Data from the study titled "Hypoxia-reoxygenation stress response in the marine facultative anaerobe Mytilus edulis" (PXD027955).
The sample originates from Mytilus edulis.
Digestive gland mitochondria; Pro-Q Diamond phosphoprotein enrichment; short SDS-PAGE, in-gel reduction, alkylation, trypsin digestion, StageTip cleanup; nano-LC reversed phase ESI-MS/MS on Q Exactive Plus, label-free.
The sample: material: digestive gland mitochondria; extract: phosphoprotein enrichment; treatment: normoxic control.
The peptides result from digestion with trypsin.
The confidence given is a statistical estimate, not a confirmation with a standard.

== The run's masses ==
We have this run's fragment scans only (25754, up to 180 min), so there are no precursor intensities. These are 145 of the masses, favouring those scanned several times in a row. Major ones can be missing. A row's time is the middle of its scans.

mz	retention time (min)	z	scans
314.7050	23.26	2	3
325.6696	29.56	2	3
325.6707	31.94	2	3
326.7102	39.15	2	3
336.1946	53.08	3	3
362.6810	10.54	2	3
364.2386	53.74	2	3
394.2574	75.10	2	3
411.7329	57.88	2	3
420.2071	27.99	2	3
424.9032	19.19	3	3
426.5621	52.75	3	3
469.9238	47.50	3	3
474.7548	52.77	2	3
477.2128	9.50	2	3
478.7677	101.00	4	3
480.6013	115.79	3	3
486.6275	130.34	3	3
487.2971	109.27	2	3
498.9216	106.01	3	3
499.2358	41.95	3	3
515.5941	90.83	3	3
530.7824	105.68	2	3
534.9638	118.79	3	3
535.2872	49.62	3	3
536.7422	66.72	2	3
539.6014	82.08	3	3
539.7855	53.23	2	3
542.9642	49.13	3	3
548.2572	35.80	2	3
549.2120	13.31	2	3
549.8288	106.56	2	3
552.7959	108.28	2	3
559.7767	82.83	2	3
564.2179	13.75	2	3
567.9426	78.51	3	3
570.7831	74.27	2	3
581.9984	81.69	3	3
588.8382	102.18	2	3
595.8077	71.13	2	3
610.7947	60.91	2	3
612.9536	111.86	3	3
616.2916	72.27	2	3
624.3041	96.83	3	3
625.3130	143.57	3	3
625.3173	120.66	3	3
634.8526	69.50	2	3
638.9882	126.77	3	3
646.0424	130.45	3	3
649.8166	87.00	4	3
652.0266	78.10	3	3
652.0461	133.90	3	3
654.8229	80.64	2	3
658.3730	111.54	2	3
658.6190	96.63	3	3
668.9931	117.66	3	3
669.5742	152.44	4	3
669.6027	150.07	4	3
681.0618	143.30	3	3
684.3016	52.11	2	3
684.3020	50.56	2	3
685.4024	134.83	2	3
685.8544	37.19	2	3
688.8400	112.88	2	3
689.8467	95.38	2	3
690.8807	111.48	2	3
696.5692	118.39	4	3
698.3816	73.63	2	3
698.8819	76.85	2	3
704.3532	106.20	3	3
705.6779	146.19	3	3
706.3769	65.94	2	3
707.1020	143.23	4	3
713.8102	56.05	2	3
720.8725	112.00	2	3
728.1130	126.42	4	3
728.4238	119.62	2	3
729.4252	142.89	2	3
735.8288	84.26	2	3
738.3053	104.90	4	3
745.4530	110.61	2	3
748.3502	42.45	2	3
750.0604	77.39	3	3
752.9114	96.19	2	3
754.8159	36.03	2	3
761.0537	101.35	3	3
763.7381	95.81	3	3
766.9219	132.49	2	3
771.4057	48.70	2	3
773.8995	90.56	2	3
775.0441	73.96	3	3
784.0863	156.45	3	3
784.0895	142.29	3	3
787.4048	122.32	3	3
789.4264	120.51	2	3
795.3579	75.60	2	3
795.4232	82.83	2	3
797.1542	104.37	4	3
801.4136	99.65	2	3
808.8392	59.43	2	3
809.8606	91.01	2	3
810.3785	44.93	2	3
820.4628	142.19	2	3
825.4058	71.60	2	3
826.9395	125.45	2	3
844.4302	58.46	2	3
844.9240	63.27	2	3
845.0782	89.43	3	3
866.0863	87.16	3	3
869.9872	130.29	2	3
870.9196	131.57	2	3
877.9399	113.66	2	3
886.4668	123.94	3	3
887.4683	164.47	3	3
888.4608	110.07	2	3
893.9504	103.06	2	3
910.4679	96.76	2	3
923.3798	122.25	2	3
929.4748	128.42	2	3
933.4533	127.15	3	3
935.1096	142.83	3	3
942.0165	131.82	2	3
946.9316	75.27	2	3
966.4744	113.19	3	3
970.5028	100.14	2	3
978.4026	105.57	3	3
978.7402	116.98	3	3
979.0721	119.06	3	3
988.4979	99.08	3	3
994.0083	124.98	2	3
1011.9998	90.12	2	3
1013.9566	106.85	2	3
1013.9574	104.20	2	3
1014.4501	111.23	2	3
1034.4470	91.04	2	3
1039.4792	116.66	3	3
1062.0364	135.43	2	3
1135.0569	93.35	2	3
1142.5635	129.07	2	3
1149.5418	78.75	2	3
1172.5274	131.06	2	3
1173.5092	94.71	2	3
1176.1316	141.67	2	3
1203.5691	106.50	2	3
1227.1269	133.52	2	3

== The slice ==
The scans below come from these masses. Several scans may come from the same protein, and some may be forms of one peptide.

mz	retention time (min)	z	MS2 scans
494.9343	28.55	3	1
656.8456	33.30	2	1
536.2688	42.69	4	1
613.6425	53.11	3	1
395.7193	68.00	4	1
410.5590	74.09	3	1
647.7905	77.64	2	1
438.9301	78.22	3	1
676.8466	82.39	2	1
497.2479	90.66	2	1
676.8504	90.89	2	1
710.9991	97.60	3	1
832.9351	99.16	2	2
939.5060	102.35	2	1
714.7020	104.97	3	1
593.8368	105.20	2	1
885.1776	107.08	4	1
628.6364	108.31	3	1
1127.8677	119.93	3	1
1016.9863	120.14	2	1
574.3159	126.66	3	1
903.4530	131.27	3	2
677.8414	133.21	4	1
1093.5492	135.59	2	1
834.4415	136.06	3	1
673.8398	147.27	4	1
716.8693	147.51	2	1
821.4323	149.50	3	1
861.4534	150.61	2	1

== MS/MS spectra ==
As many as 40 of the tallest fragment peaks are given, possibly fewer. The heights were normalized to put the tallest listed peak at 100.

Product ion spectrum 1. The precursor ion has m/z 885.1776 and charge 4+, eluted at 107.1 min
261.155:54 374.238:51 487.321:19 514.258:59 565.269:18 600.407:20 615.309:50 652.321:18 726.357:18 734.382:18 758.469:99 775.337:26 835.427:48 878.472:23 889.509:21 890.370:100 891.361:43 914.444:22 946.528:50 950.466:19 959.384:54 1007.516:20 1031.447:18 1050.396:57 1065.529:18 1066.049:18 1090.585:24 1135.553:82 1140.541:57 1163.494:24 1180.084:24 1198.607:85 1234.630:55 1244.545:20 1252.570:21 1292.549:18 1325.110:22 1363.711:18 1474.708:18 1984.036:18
Candidate: REVETC[Carbamidomethyl]DC[Carbamidomethyl]LQGFQLTHSLGGGTGSGMGTLLINK selected as M+1 0.98
Annotation: y2 at 261.155; y3 at 374.238; y4 at 487.321; y5 at 600.407; y7 at 758.469; y8 at 889.509; y9 at 946.528; y11 at 1090.585; b4 at 514.258; b5 at 615.309; b6 at 775.337; b7 at 890.370; b8 at 1050.396; b9 at 1163.494; b17²⁺ at 1031.447; b23²⁺ at 1252.570

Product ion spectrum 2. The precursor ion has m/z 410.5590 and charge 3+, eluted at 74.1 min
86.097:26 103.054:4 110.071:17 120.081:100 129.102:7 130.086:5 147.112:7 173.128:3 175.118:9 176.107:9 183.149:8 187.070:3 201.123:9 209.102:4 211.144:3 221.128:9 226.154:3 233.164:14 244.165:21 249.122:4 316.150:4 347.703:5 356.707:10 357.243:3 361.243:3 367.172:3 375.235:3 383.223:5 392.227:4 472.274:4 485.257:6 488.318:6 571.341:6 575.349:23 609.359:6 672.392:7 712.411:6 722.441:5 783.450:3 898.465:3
Candidate: FLADAHSLSLR 0.99
Annotation: y1 at 175.118; y3 at 375.235; y4 at 488.318; y5 at 575.349; y6 at 712.411; y6²⁺ at 356.707; y7 at 783.450; y7²⁺ at 392.227; y8 at 898.465; y9²⁺ at 485.257; y6-H2O²⁺ at 347.703; y7-H2O²⁺ at 383.223; a2 at 233.164; int(SL-CO) at 173.128; int(AD) at 187.070; int(SL) at 201.123; int(AH) at 209.102; immonium L/I at 86.097; immonium H at 110.071; immonium F at 120.081

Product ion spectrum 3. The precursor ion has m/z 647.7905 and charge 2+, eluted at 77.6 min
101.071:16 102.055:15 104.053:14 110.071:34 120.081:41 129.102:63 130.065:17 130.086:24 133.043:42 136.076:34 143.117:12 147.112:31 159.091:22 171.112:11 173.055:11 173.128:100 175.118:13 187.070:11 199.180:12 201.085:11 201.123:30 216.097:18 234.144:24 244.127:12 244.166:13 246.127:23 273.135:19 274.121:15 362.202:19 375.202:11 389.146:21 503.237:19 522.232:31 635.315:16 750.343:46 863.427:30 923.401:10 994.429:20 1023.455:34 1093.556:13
Candidate: DGVC[Carbamidomethyl]LDIC[Carbamidomethyl]QSK 0.99
Annotation: y1 at 147.112; y2 at 234.144; y3 at 362.202; y4 at 522.232; y5 at 635.315; y6 at 750.343; y7 at 863.427; y8 at 1023.455; b2 at 173.055; y1-H2O at 129.102; y1-NH3 at 130.086; a3 at 244.127; int(C[Carbamidomethyl]LD) at 389.146; immonium Q at 101.071; immonium C(cam) at 133.043

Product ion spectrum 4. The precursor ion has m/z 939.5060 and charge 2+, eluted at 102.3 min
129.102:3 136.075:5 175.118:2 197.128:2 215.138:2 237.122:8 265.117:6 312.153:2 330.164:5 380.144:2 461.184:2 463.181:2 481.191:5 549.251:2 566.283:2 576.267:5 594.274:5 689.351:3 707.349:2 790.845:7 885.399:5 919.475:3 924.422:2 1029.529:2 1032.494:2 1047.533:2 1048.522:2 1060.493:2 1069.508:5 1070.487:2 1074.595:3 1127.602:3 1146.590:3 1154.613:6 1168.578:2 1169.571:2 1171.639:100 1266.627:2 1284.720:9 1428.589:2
Candidate: TYTDLLPGTTTAVQQLR 0.90
Annotation: y1 at 175.118; y10 at 1074.595; y11 at 1171.639; y12 at 1284.720; b2 at 265.117; b4 at 481.191; b5 at 594.274; y11-NH3 at 1154.613; b4-H2O at 463.181; b5-H2O at 576.267; b6-H2O at 689.351; a2 at 237.122; a5 at 566.283; int(TDL-H2O) at 312.153; int(TDL) at 330.164; int(YTD) at 380.144; immonium Y at 136.075

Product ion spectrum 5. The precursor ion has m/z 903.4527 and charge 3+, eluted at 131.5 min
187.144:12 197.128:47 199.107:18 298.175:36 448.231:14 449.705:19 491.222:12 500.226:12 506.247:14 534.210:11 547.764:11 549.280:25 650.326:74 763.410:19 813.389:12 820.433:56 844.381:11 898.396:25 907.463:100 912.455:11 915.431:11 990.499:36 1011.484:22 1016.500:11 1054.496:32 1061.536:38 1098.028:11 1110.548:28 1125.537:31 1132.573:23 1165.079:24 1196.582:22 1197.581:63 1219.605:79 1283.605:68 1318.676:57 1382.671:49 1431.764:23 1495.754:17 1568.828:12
Candidate: LTTPTYGDLNHIVSAAM[Oxidation]SGITTC[Carbamidomethyl]LR 0.50; or LTTPTYGDLNHLVSAAM[Oxidation]SGITTC[Carbamidomethyl]LR 0.50
Leucine and isoleucine cannot be told apart here.
Annotation, assuming the first: y3 at 448.231; y4 at 549.280; y5 at 650.326; y6 at 763.410; y7 at 820.433; y8 at 907.463; y9 at 1054.496; y10 at 1125.537; y11 at 1196.582; y12 at 1283.605; y13 at 1382.671; y14 at 1495.754; y19²⁺ at 1016.500; y20²⁺ at 1098.028; y9-CH4SO at 990.499; y10-CH4SO at 1061.536; y11-CH4SO at 1132.573; y12-CH4SO at 1219.605; y13-CH4SO at 1318.676; y14-CH4SO at 1431.764; b2-H2O at 197.128; b3-H2O at 298.175; a2 at 187.144; int(TP) at 199.107

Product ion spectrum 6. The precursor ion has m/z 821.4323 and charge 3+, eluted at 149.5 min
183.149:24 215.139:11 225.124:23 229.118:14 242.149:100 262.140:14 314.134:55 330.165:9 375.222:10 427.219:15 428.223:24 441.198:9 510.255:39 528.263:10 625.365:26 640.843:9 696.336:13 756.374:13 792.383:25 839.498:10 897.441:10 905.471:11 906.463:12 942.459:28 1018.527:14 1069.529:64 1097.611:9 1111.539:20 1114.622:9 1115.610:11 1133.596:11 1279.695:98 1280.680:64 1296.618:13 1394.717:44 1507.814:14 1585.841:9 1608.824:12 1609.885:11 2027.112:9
Candidate: LQWPTDLTIDPLDDTLHILDK 0.99
Annotation: y2 at 262.140; y3 at 375.222; y5 at 625.365; y7 at 839.498; y11 at 1279.695; y12 at 1394.717; y13 at 1507.814; y14 at 1608.824; b2 at 242.149; b3 at 428.223; b2-NH3 at 225.124; int(LT) at 215.139; int(DL) at 229.118; int(PTD) at 314.134; int(TDL) at 330.165; int(PTDL) at 427.219; int(DPLD) at 441.198; int(PTDLT) at 528.263

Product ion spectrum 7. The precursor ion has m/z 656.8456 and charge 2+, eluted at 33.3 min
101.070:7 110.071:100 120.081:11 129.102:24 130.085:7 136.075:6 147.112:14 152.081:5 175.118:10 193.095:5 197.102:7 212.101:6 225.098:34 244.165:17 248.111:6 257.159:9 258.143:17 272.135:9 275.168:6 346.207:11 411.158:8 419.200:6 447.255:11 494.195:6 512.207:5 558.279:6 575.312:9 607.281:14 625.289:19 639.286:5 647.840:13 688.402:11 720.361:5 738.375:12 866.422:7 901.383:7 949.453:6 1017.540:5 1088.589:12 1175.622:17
Candidate: HSADTIIQTAQK 0.99
Annotation: y1 at 147.112; y2 at 275.168; y3 at 346.207; y4 at 447.255; y5 at 575.312; y6 at 688.402; y9 at 1017.540; y10 at 1088.589; y11 at 1175.622; b2 at 225.098; b4 at 411.158; b5 at 512.207; b6 at 625.289; b7 at 738.375; b8 at 866.422; y1-H2O at 129.102; y1-NH3 at 130.085; y2-H2O at 257.159; y2-NH3 at 258.143; y5-NH3 at 558.279; b5-H2O at 494.195; b6-H2O at 607.281; b7-H2O at 720.361; a2 at 197.102; precursor-H2O²⁺ at 647.840; immonium Q at 101.070; immonium H at 110.071

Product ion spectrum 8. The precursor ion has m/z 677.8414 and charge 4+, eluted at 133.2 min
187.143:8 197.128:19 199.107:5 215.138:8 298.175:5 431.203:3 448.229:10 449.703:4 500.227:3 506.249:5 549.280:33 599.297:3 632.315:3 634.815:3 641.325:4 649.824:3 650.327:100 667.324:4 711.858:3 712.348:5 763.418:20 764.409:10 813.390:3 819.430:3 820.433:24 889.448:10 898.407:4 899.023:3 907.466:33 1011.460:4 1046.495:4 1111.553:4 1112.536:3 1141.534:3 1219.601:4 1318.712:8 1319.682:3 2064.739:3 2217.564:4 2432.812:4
Candidate: LTTPTYGDLNHIVSAAM[Oxidation]SGITTC[Carbamidomethyl]LR 0.45; or LTTPTYGDLNHLVSAAM[Oxidation]SGITTC[Carbamidomethyl]LR 0.45
Leucine and isoleucine cannot be told apart here.
Annotation, assuming the first: y3 at 448.229; y4 at 549.280; y5 at 650.327; y6 at 763.418; y7 at 820.433; y8 at 907.466; b2 at 215.138; y3-NH3 at 431.203; y5-H2O at 632.315; y8-H2O at 889.448; y12-CH4SO at 1219.601; b2-H2O at 197.128; b3-H2O at 298.175; a2 at 187.143; int(TP) at 199.107

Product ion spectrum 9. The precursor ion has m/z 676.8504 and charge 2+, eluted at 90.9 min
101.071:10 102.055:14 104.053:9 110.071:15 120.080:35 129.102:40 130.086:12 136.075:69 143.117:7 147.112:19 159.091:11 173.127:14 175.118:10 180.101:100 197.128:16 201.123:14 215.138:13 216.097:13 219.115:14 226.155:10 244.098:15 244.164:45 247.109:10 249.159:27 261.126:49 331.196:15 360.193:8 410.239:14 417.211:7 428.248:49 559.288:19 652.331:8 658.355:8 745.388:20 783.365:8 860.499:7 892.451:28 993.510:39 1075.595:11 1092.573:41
Candidate: IM[Oxidation]VTFSVMPSPK 0.99
Annotation: y1 at 147.112; y2 at 244.164; y3 at 331.196; y4 at 428.248; y5 at 559.288; y6 at 658.355; y7 at 745.388; y8 at 892.451; y9 at 993.510; y10 at 1092.573; b2 at 261.126; b3 at 360.193; y1-H2O at 129.102; y1-NH3 at 130.086; y2-H2O at 226.155; y4-H2O at 410.239; b2-CH4SO at 197.128; int(VT-CO) at 173.127; int(VT) at 201.123; int(M[Oxidation]V-CO) at 219.115; int(M[Oxidation]V) at 247.109; immonium M at 104.053; immonium F at 120.080

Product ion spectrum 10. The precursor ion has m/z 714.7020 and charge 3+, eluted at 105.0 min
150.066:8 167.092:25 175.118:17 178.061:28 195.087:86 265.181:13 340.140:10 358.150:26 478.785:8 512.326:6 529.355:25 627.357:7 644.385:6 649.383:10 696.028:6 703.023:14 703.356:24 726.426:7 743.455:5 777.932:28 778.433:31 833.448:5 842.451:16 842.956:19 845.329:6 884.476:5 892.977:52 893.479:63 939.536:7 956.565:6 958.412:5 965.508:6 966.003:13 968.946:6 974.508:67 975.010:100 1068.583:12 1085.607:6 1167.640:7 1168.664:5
Candidate: GHYTEGAELVENVVDVVRR 0.99
Annotation: y1 at 175.118; y4 at 529.355; y4²⁺ at 265.181; y5 at 644.385; y6 at 743.455; y8 at 956.565; y8²⁺ at 478.785; y9 at 1085.607; y11²⁺ at 649.383; y14²⁺ at 777.932; y15²⁺ at 842.451; y16²⁺ at 892.977; y17²⁺ at 974.508; b2 at 195.087; b3 at 358.150; y4-NH3 at 512.326; y5-NH3 at 627.357; y6-NH3 at 726.426; y8-NH3 at 939.536; y9-NH3 at 1068.583; y10-NH3 at 1167.640; y15-H2O²⁺ at 833.448; y17-H2O²⁺ at 965.508; y17-NH3²⁺ at 966.003; b3-H2O at 340.140; a2 at 167.092; y14²⁺ isotope at 778.433; y15²⁺ isotope at 842.956; y16²⁺ isotope at 893.479; y17²⁺ isotope at 975.010

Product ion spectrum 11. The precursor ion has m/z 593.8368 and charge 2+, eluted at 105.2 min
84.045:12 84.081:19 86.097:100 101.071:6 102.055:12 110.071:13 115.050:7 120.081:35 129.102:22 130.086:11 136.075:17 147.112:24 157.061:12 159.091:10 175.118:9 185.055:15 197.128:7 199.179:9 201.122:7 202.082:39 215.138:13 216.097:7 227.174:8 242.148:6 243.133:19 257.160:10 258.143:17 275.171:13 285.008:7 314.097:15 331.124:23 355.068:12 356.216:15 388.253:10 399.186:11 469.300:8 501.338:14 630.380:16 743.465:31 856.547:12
Candidate: SNELLELIQK 0.99
Annotation: y1 at 147.112; y2 at 275.171; y3 at 388.253; y4 at 501.338; y5 at 630.380; y6 at 743.465; y7 at 856.547; b2 at 202.082; b3 at 331.124; y1-H2O at 129.102; y1-NH3 at 130.086; y2-H2O at 257.160; y2-NH3 at 258.143; b2-NH3 at 185.055; b3-NH3 at 314.097; int(LL-CO) at 199.179; int(EL-CO) at 215.138; int(LL) at 227.174; int(IQ) at 242.148; int(EL) at 243.133; int(ELL) at 356.216; int(LLEL) at 469.300; immonium E-H2O at 84.045; immonium K-NH3 at 84.081; immonium L/I at 86.097; immonium Q at 101.071; immonium E at 102.055

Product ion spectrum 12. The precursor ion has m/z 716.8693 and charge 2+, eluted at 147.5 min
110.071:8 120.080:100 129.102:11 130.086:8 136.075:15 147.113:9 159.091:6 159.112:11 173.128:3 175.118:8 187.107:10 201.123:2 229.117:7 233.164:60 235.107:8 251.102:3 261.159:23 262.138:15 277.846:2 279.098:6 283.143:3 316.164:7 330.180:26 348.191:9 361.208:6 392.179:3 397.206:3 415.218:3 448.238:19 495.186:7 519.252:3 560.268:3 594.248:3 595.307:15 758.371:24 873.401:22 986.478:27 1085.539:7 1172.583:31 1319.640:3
Candidate: LFSVLDYFSVDK 0.99
Annotation: y1 at 147.113; y2 at 262.138; y3 at 361.208; y4 at 448.238; y5 at 595.307; y6 at 758.371; y7 at 873.401; y8 at 986.478; y9 at 1085.539; y10 at 1172.583; y11 at 1319.640; b2 at 261.159; b3 at 348.191; y1-H2O at 129.102; y1-NH3 at 130.086; b3-H2O at 330.180; a2 at 233.164; int(SV-CO) at 159.112; int(SV) at 187.107; int(LD-CO) at 201.123; int(LD) at 229.117; int(FS) at 235.107; int(DY-CO) at 251.102; int(DY) at 279.098; int(LDY) at 392.179; int(SVLD) at 415.218; immonium F at 120.080; immonium Y at 136.075

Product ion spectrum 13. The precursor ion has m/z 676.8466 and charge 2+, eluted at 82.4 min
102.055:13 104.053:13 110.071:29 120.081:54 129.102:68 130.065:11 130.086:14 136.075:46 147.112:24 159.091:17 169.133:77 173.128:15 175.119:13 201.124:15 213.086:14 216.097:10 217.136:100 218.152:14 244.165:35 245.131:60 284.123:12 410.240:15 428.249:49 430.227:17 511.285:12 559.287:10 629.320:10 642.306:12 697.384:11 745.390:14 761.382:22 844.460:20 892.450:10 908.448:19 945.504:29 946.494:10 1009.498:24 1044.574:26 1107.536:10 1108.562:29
Same precursor as scan 9, but 8 min earlier. A modification may sit on another residue here, which would move the fragments between the two sites. The peaks in common include that scan's y1, y2 and y4.
Candidate: IMVTFSVM[Oxidation]PSPK 0.90
Annotation: y1 at 147.112; y2 at 244.165; y4 at 428.249; y7 at 761.382; y8 at 908.448; y9 at 1009.498; y10 at 1108.562; b2 at 245.131; y1-H2O at 129.102; y1-NH3 at 130.086; y4-H2O at 410.240; y5-CH4SO at 511.285; y7-CH4SO at 697.384; y9-CH4SO at 945.504; y10-CH4SO at 1044.574; a2 at 217.136; int(VT-CO) at 173.128; int(VT) at 201.124; immonium M at 104.053; immonium F at 120.081

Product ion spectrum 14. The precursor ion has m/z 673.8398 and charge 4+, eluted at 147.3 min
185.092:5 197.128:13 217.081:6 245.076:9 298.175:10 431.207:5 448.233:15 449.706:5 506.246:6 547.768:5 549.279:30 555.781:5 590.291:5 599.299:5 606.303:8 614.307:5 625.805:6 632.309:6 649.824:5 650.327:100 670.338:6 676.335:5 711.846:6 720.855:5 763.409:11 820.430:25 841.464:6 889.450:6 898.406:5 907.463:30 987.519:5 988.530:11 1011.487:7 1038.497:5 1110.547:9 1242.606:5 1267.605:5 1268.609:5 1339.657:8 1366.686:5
Candidate: LTTPTYGDLNHIVSAAMSGITTC[Carbamidomethyl]LR 0.45; or LTTPTYGDLNHLVSAAMSGITTC[Carbamidomethyl]LR 0.45
Leucine and isoleucine cannot be told apart here.
Annotation, assuming the first: y3 at 448.233; y4 at 549.279; y5 at 650.327; y6 at 763.409; y7 at 820.430; y8 at 907.463; y9 at 1038.497; y12 at 1267.605; y13 at 1366.686; y3-NH3 at 431.207; y8-H2O at 889.450; b2-H2O at 197.128; b3-H2O at 298.175; y12 isotope at 1268.609

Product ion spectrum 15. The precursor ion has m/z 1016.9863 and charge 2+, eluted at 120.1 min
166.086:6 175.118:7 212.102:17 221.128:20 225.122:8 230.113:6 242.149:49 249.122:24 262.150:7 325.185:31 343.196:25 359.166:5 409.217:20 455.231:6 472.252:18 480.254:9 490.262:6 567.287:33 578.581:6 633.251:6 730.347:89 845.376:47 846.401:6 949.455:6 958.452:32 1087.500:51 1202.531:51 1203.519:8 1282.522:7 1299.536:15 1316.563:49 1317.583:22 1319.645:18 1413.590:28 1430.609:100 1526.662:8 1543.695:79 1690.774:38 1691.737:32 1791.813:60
Candidate: IQTFLNNDELDYSAFSR 0.99
Annotation: y1 at 175.118; y2 at 262.150; y3 at 409.217; y4 at 480.254; y5 at 567.287; y6 at 730.347; y7 at 845.376; y8 at 958.452; y9 at 1087.500; y10 at 1202.531; y11 at 1316.563; y12 at 1430.609; y13 at 1543.695; y14 at 1690.774; y15 at 1791.813; b2 at 242.149; b3 at 343.196; b4 at 490.262; y11-NH3 at 1299.536; y12-NH3 at 1413.590; y13-NH3 at 1526.662; b2-NH3 at 225.122; b3-H2O at 325.185; b4-H2O at 472.252; int(QT-H2O) at 212.102; int(TF-CO) at 221.128; int(QT) at 230.113; int(TF) at 249.122

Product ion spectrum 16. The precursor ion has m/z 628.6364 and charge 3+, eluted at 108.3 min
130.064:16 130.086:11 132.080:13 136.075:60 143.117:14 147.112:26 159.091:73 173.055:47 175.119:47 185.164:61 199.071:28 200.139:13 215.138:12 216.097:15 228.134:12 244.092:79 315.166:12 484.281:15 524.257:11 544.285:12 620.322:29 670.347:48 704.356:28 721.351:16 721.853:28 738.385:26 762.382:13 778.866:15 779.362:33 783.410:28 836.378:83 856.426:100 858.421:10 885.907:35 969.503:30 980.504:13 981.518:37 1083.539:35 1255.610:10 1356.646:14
Candidate: LVDDSDRNWLFNYAR 0.99
Annotation: y1 at 175.119; y6 at 783.410; y8 at 1083.539; y9²⁺ at 620.322; y11²⁺ at 721.351; y12²⁺ at 778.866; y13²⁺ at 836.378; y14²⁺ at 885.907; a2 at 185.164; immonium Y at 136.075; immonium W at 159.091; y11²⁺ isotope at 721.853

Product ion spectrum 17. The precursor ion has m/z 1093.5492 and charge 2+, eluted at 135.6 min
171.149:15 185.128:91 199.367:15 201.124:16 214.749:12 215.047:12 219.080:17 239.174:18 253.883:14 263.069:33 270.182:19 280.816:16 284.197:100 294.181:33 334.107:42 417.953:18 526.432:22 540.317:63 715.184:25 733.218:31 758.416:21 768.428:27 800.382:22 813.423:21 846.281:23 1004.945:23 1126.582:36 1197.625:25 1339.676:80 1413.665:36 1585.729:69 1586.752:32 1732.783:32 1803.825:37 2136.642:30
Candidate: IAVVAM[Oxidation]DGSEASEAALDFFVK 0.90
Annotation: y4 at 540.317; y6 at 768.428; y10 at 1126.582; y11 at 1197.625; y13 at 1413.665; y15 at 1585.729; y16 at 1732.783; y17 at 1803.825; b2 at 185.128; b3 at 284.197; int(AM[Oxidation]) at 219.080; int(M[Oxidation]D) at 263.069; int(AVV) at 270.182; int(AM[Oxidation]D) at 334.107

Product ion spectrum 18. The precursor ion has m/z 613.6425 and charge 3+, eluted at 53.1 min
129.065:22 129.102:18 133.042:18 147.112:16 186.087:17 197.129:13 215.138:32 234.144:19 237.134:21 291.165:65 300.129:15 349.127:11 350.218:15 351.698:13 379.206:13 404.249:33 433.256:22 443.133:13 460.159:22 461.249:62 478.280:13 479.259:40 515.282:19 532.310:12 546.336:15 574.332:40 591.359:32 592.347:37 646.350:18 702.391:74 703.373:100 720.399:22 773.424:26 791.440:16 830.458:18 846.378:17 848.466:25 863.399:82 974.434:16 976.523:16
Candidate: EIVHIQAGQC[Carbamidomethyl]GNQIGSK 0.99
Annotation: y1 at 147.112; y2 at 234.144; y3 at 291.165; y4 at 404.249; y5 at 532.310; y6 at 646.350; y7 at 703.373; y8 at 863.399; b4 at 479.259; b5 at 592.347; b6 at 720.399; b7 at 791.440; b8 at 848.466; b9 at 976.523; y1-H2O at 129.102; y5-NH3 at 515.282; y8-NH3 at 846.378; y9-NH3 at 974.434; b4-H2O at 461.249; b5-H2O at 574.332; b6-H2O at 702.391; b6-H2O²⁺ at 351.698; b7-H2O at 773.424; b8-H2O at 830.458; a2 at 215.138; int(AG) at 129.065; int(GQ) at 186.087; int(VH) at 237.134; int(GNQ) at 300.129; int(IVH) at 350.218; int(HIQ) at 379.206; int(QC[Carbamidomethyl]GN) at 460.159; immonium C(cam) at 133.042

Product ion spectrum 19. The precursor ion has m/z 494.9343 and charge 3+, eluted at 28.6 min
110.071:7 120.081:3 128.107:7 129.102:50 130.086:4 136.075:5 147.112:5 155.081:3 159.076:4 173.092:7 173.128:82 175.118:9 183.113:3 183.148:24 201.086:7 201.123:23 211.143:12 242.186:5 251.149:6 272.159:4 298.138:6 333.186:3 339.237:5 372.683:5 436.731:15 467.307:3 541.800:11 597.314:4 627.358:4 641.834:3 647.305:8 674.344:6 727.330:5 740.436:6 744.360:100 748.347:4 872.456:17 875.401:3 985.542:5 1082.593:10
Candidate: TVAEPIKPGQESAR 0.99
Annotation: y1 at 175.118; y3 at 333.186; y6 at 647.305; y7 at 744.360; y7²⁺ at 372.683; y8 at 872.456; y8²⁺ at 436.731; y9 at 985.542; y10 at 1082.593; y10²⁺ at 541.800; y12²⁺ at 641.834; b2 at 201.123; b3 at 272.159; y7-NH3 at 727.330; y11-H2O²⁺ at 597.314; b2-H2O at 183.113; a2 at 173.128; int(PG) at 155.081; int(SA) at 159.076; int(AE-CO) at 173.092; int(PI-CO) at 183.148; int(AE) at 201.086; int(PI) at 211.143; int(IK) at 242.186; int(AEP) at 298.138; int(PIK) at 339.237

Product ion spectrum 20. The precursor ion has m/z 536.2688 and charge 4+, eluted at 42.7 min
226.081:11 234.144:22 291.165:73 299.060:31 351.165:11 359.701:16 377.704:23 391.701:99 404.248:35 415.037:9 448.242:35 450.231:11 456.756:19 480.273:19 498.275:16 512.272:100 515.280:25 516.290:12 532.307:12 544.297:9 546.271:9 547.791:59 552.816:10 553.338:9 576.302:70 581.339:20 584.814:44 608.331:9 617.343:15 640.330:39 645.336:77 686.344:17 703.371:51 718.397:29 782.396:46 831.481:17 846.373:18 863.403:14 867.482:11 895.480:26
Compared with scan 18, this peptide measures about 303.14 Da heavier. Shared peaks include that scan's y2, y3, y4, y5, y7 and y8. Shifted by that mass: scan 18's b4 to 782.396 (b6 here), b5 to 895.480 (b7 here).
Candidate: M[Oxidation]REIVHIQAGQC[Carbamidomethyl]GNQIGSK 0.99
Annotation: y2 at 234.144; y3 at 291.165; y4 at 404.248; y5 at 532.307; y7 at 703.371; y8 at 863.403; b4 at 546.271; b5 at 645.336; b6 at 782.396; b6²⁺ at 391.701; b7 at 895.480; b7²⁺ at 448.242; b8²⁺ at 512.272; b9²⁺ at 547.791; b10²⁺ at 576.302; b11²⁺ at 640.330; y5-NH3 at 515.280; y7-NH3 at 686.344; y8-NH3 at 846.373; b5-CH4SO at 581.339; b6-CH4SO at 718.397; b7-CH4SO at 831.481; a5 at 617.343; a7 at 867.482

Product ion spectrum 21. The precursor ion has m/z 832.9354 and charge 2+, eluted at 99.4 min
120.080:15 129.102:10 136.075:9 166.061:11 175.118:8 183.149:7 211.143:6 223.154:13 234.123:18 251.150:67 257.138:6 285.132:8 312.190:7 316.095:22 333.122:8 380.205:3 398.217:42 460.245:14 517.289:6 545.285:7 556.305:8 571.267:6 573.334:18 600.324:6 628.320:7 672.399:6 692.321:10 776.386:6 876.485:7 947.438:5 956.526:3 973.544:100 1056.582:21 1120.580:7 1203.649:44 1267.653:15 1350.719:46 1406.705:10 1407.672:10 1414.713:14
Candidate: LHFFM[Oxidation]PGFVPLTSR 0.99
Annotation: y1 at 175.118; y5 at 573.334; y6 at 672.399; y8 at 876.485; y9 at 973.544; y10 at 1120.580; y11 at 1267.653; y12 at 1414.713; y13²⁺ at 776.386; b2 at 251.150; b3 at 398.217; b4 at 545.285; b5 at 692.321; y5-NH3 at 556.305; y9-NH3 at 956.526; y10-CH4SO at 1056.582; y11-CH4SO at 1203.649; y12-CH4SO at 1350.719; b3-H2O at 380.205; b5-CH4SO at 628.320; a2 at 223.154; a4 at 517.289; int(PL-CO) at 183.149; int(PL) at 211.143; int(HF-CO) at 257.138; int(HF) at 285.132; int(PLT) at 312.190; immonium F at 120.080

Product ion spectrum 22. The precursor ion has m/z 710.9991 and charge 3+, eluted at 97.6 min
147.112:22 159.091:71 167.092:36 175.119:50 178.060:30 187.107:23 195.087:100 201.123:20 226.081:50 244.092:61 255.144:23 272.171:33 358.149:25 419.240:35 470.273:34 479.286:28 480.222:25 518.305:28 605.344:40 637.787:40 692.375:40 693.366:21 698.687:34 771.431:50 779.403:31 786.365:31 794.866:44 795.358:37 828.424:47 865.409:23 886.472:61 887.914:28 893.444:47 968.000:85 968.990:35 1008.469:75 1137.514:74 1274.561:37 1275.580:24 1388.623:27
Candidate: ENLWSLNHEDNSSSVFPR 0.99
Annotation: y1 at 175.119; y2 at 272.171; y3 at 419.240; y4 at 518.305; y5 at 605.344; y6 at 692.375; y7 at 779.403; y8 at 893.444; y9 at 1008.469; y10 at 1137.514; y11 at 1274.561; y11²⁺ at 637.787; y12 at 1388.623; y14²⁺ at 794.866; y15²⁺ at 887.914; b2 at 244.092; y2-NH3 at 255.144; y14-NH3²⁺ at 786.365; b2-H2O at 226.081; int(SV) at 187.107; int(SL) at 201.123; immonium W at 159.091

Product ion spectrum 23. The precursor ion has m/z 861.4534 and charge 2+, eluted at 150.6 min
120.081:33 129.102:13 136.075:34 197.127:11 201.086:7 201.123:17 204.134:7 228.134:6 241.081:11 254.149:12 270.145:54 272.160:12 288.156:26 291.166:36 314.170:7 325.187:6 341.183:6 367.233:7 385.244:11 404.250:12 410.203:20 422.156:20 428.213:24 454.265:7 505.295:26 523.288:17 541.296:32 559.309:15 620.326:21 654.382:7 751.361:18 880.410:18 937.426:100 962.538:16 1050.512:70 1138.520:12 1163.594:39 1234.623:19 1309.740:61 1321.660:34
Candidate: SSLLSAILGEMDTISGK 0.99
Annotation: y2 at 204.134; y3 at 291.166; y4 at 404.250; y5 at 505.295; y6 at 620.326; y7 at 751.361; y8 at 880.410; y9 at 937.426; y10 at 1050.512; y11 at 1163.594; y12 at 1234.623; y13 at 1321.660; b3 at 288.156; b6 at 559.309; y1-H2O at 129.102; b3-H2O at 270.145; b6-H2O at 541.296; b7-H2O at 654.382; int(SL) at 201.123; int(LSA-H2O) at 254.149; int(LSA) at 272.160; int(LLSA) at 385.244

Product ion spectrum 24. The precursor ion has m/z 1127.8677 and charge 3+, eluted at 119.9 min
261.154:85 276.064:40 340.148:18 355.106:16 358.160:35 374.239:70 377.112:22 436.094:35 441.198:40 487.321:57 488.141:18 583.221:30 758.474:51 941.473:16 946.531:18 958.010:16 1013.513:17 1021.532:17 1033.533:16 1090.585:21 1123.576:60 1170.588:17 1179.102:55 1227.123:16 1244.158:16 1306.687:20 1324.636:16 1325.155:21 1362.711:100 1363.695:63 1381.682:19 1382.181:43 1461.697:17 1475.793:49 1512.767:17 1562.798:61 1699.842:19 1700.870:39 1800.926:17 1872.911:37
Candidate: EVETC[Carbamidomethyl]DC[Carbamidomethyl]LQGFQLTHSLGGGTGSGMGTLLINK selected as M+1 0.99
Annotation: y2 at 261.154; y3 at 374.239; y4 at 487.321; y7 at 758.474; y9 at 946.531; y11 at 1090.585; y15 at 1362.711; y16 at 1475.793; y17 at 1562.798; y19 at 1800.926; y21²⁺ at 1021.532; y23²⁺ at 1123.576; y25²⁺ at 1244.158; y27²⁺ at 1381.682; y28²⁺ at 1461.697; b3 at 358.160; y24-NH3²⁺ at 1179.102; b3-H2O at 340.148; b4-H2O at 441.198; int(C[Carbamidomethyl]D) at 276.064; int(TC[Carbamidomethyl]D) at 377.112; int(C[Carbamidomethyl]DC[Carbamidomethyl]) at 436.094; y27²⁺ isotope at 1382.181

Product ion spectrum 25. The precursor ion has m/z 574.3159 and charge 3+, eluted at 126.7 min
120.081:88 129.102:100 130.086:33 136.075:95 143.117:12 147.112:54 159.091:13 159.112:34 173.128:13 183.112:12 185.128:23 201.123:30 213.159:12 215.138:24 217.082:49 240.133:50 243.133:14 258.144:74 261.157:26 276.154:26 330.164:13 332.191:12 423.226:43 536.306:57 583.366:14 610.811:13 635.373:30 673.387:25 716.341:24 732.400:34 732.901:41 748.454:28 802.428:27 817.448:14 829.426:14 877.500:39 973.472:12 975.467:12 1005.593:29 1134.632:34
Candidate: SGLSEIEKEIVLFEK 0.99
Annotation: y1 at 147.112; y2 at 276.154; y3 at 423.226; y4 at 536.306; y5 at 635.373; y6 at 748.454; y7 at 877.500; y8 at 1005.593; y9 at 1134.632; y12²⁺ at 732.400; y14²⁺ at 817.448; b3 at 258.144; b7 at 716.341; b9 at 973.472; y1-H2O at 129.102; y1-NH3 at 130.086; b3-H2O at 240.133; int(LS-CO) at 173.128; int(LS-H2O) at 183.112; int(LS) at 201.123; int(IV) at 213.159; int(EI-CO) at 215.138; int(SE) at 217.082; int(EI) at 243.133; int(LF) at 261.157; int(LSE) at 330.164; immonium F at 120.081; y12²⁺ isotope at 732.901

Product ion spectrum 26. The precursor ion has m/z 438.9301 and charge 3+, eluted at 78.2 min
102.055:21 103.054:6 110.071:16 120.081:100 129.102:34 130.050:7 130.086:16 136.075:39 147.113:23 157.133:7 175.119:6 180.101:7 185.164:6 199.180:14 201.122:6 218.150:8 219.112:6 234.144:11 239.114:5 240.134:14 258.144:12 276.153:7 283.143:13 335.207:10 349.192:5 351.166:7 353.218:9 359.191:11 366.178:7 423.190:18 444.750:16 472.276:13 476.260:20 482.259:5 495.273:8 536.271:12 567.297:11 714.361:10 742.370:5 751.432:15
Candidate: ILVTHGISFLSK 0.90
Annotation: y1 at 147.113; y2 at 234.144; y7 at 751.432; y8²⁺ at 444.750; y9²⁺ at 495.273; y1-H2O at 129.102; y1-NH3 at 130.086; a2 at 199.180; int(GIS-H2O) at 240.134; int(GIS) at 258.144; immonium H at 110.071; immonium F at 120.081

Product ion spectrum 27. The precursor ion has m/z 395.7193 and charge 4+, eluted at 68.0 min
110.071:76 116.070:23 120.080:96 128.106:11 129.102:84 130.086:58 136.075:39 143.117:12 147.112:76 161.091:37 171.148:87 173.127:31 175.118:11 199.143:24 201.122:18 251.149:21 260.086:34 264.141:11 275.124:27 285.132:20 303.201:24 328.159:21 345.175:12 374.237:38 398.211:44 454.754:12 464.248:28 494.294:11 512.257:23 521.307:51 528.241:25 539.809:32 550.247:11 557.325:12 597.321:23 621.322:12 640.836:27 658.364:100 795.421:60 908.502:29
Candidate: VVTSDGLIHHFAGVK 0.99
Annotation: y1 at 147.112; y3 at 303.201; y4 at 374.237; y5 at 521.307; y6 at 658.364; y7 at 795.421; y7²⁺ at 398.211; y8 at 908.502; y8²⁺ at 454.754; y10²⁺ at 539.809; y11²⁺ at 597.321; y12²⁺ at 640.836; b2 at 199.143; y1-H2O at 129.102; y1-NH3 at 130.086; a2 at 171.148; int(VT-CO) at 173.127; int(VT) at 201.122; int(IH) at 251.149; int(SDG) at 260.086; int(HH) at 275.124; int(HF) at 285.132; immonium H at 110.071; immonium F at 120.080

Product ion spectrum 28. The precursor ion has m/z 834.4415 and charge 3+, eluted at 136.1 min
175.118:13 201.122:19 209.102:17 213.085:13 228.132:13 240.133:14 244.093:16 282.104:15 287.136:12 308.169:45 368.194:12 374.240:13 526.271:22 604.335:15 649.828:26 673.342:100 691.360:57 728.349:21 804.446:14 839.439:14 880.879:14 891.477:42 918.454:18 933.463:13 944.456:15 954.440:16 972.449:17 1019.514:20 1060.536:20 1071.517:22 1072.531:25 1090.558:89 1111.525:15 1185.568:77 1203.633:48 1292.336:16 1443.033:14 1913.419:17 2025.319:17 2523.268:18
Candidate: AHVFAFPDSVNIIAQSLSTENIK 0.99
Annotation: y3 at 374.240; y5 at 604.335; y6 at 691.360; y7 at 804.446; y8 at 891.477; y10 at 1090.558; b2 at 209.102; b3 at 308.169; b5 at 526.271; b6 at 673.342; b9 at 972.449; b10 at 1071.517; b11 at 1185.568; b12²⁺ at 649.828; b9-H2O at 954.440; a9 at 944.456; int(SL) at 201.122; int(PD) at 213.085; int(NI) at 228.132; int(EN) at 244.093; int(AQS) at 287.136

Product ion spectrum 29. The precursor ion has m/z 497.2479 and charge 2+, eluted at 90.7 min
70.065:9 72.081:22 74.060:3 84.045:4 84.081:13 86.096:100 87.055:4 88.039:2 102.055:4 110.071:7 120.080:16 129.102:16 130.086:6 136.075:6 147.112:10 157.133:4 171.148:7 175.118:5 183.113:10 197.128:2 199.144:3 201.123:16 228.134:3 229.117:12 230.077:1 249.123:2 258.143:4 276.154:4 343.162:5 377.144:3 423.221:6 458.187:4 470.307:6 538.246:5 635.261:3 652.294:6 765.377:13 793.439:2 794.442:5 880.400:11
Candidate: LDLNDFEK 0.99
Annotation: y1 at 147.112; y2 at 276.154; y3 at 423.221; y4 at 538.246; y5 at 652.294; y6 at 765.377; y7 at 880.400; b2 at 229.117; y1-H2O at 129.102; y1-NH3 at 130.086; y2-H2O at 258.143; y5-NH3 at 635.261; a2 at 201.123; int(LN) at 228.134; int(ND) at 230.077; int(DLN) at 343.162; int(NDF) at 377.144; int(DLND) at 458.187; immonium E-H2O at 84.045; immonium K-NH3 at 84.081; immonium L/I at 86.096; immonium N at 87.055; immonium D at 88.039; immonium E at 102.055; immonium F at 120.080

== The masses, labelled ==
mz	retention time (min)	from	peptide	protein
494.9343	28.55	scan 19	TVAEPIKPGQESAR	NCKAP1 (A0A8S3UT88)
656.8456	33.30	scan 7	HSADTIIQTAQK	NCKAP1 (A0A8S3UT88)
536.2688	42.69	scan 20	M[Oxidation]REIVHIQAGQC[Carbamidomethyl]GNQIGSK	Tubulin beta chain (A0A8S3SIJ5)
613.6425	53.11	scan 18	EIVHIQAGQC[Carbamidomethyl]GNQIGSK	Tubulin beta chain (A0A8S3SIJ5)
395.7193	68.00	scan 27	VVTSDGLIHHFAGVK	Teneurin-a (A0A8S3VRM1)
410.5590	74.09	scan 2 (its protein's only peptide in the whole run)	FLADAHSLSLR	ARAP1 (A0A8S3SJB3) (rests on one peptide)
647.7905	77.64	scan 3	DGVC[Carbamidomethyl]LDIC[Carbamidomethyl]QSK	ADAM17 (A0A8S3VAE9)
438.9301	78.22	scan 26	ILVTHGISFLSK	ABCC3 (A0A8S3PTP3)
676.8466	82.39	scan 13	IMVTFSVM[Oxidation]PSPK	Tubulin beta chain (A0A8S3SIJ5)
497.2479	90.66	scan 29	LDLNDFEK	DAAM (A0A8S3RG18)
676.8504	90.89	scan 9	IM[Oxidation]VTFSVMPSPK	Tubulin beta chain (A0A8S3SIJ5)
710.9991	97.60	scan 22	ENLWSLNHEDNSSSVFPR	ABCC3 (A0A8S3PTP3)
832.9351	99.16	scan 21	LHFFM[Oxidation]PGFVPLTSR	Tubulin beta chain (A0A8S3SIJ5)
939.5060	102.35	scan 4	TYTDLLPGTTTAVQQLR	Phosphonoacetaldehyde hydrolase (A0A8S3R7M8)
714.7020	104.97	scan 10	GHYTEGAELVENVVDVVRR	Tubulin beta chain (A0A8S3SIJ5)
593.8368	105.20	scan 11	SNELLELIQK	DNAH (A0A8S3SBX2)
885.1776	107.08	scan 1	REVETC[Carbamidomethyl]DC[Carbamidomethyl]LQGFQLTHSLGGGTGSGMGTLLINK selected as M+1	Tubulin beta chain (A0A8S3SIJ5)
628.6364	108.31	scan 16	LVDDSDRNWLFNYAR	DNAH (A0A8S3SBX2)
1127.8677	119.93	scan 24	EVETC[Carbamidomethyl]DC[Carbamidomethyl]LQGFQLTHSLGGGTGSGMGTLLINK selected as M+1	Tubulin beta chain (A0A8S3SIJ5)
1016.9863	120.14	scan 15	IQTFLNNDELDYSAFSR	ABCC3 (A0A8S3PTP3)
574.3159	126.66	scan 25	SGLSEIEKEIVLFEK	DAAM (A0A8S3RG18)
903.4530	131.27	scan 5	LTTPTYGDLNHIVSAAM[Oxidation]SGITTC[Carbamidomethyl]LR (I or L uncertain)	Tubulin beta chain (A0A8S3SIJ5)
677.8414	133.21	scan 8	LTTPTYGDLNHIVSAAM[Oxidation]SGITTC[Carbamidomethyl]LR (I or L uncertain)	Tubulin beta chain (A0A8S3SIJ5)
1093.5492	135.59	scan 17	IAVVAM[Oxidation]DGSEASEAALDFFVK	UspA domain-containing protein (A0A8S3TFG0)
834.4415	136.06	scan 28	AHVFAFPDSVNIIAQSLSTENIK	DAAM (A0A8S3RG18)
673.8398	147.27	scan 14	LTTPTYGDLNHIVSAAMSGITTC[Carbamidomethyl]LR (I or L uncertain)	Tubulin beta chain (A0A8S3SIJ5)
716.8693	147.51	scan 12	LFSVLDYFSVDK	ADAM17 (A0A8S3VAE9)
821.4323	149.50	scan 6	LQWPTDLTIDPLDDTLHILDK	Teneurin-a (A0A8S3VRM1)
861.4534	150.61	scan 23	SSLLSAILGEMDTISGK	ABCC3 (A0A8S3PTP3)

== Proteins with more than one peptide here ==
- Scans 1, 5, 8, 9, 10, 13, 14, 18, 20, 21 and 24: 8 peptides of Tubulin beta chain (MEDL_33611, A0A8S3SIJ5). These scans cover residues 1-19, 104-154, 163-174, 217-241 and 263-276 of its 446 residues.
- Scans 3 and 12: 2 peptides of ADAM17 (MEDL_63361, A0A8S3VAE9). These scans cover residues 494-504 and 569-580 of its 676 residues.
- Scans 6 and 27: 2 peptides of Teneurin-a (MEDL_68533, A0A8S3VRM1). These scans cover residues 1389-1409 and 1488-1502 of its 2783 residues.
- Scans 7 and 19: 2 peptides of NCKAP1 (MEDL_60441, A0A8S3UT88). These scans cover residues 124-135 and 145-158 of its 579 residues.
- Scans 11 and 16: 2 peptides of DNAH (MEDL_32794, A0A8S3SBX2). These scans cover residues 1047-1056 and 2220-2234 of its 2458 residues.
- Scans 15, 22, 23 and 26: 4 peptides of ABCC3 (MEDL_1952, A0A8S3PTP3). These scans cover residues 175-192, 555-571, 620-636 and 758-769 of its 941 residues.
- Scans 25, 28 and 29: 3 peptides of DAAM (MEDL_20191, A0A8S3RG18). These scans cover residues 177-199, 531-538 and 778-792 of its 961 residues.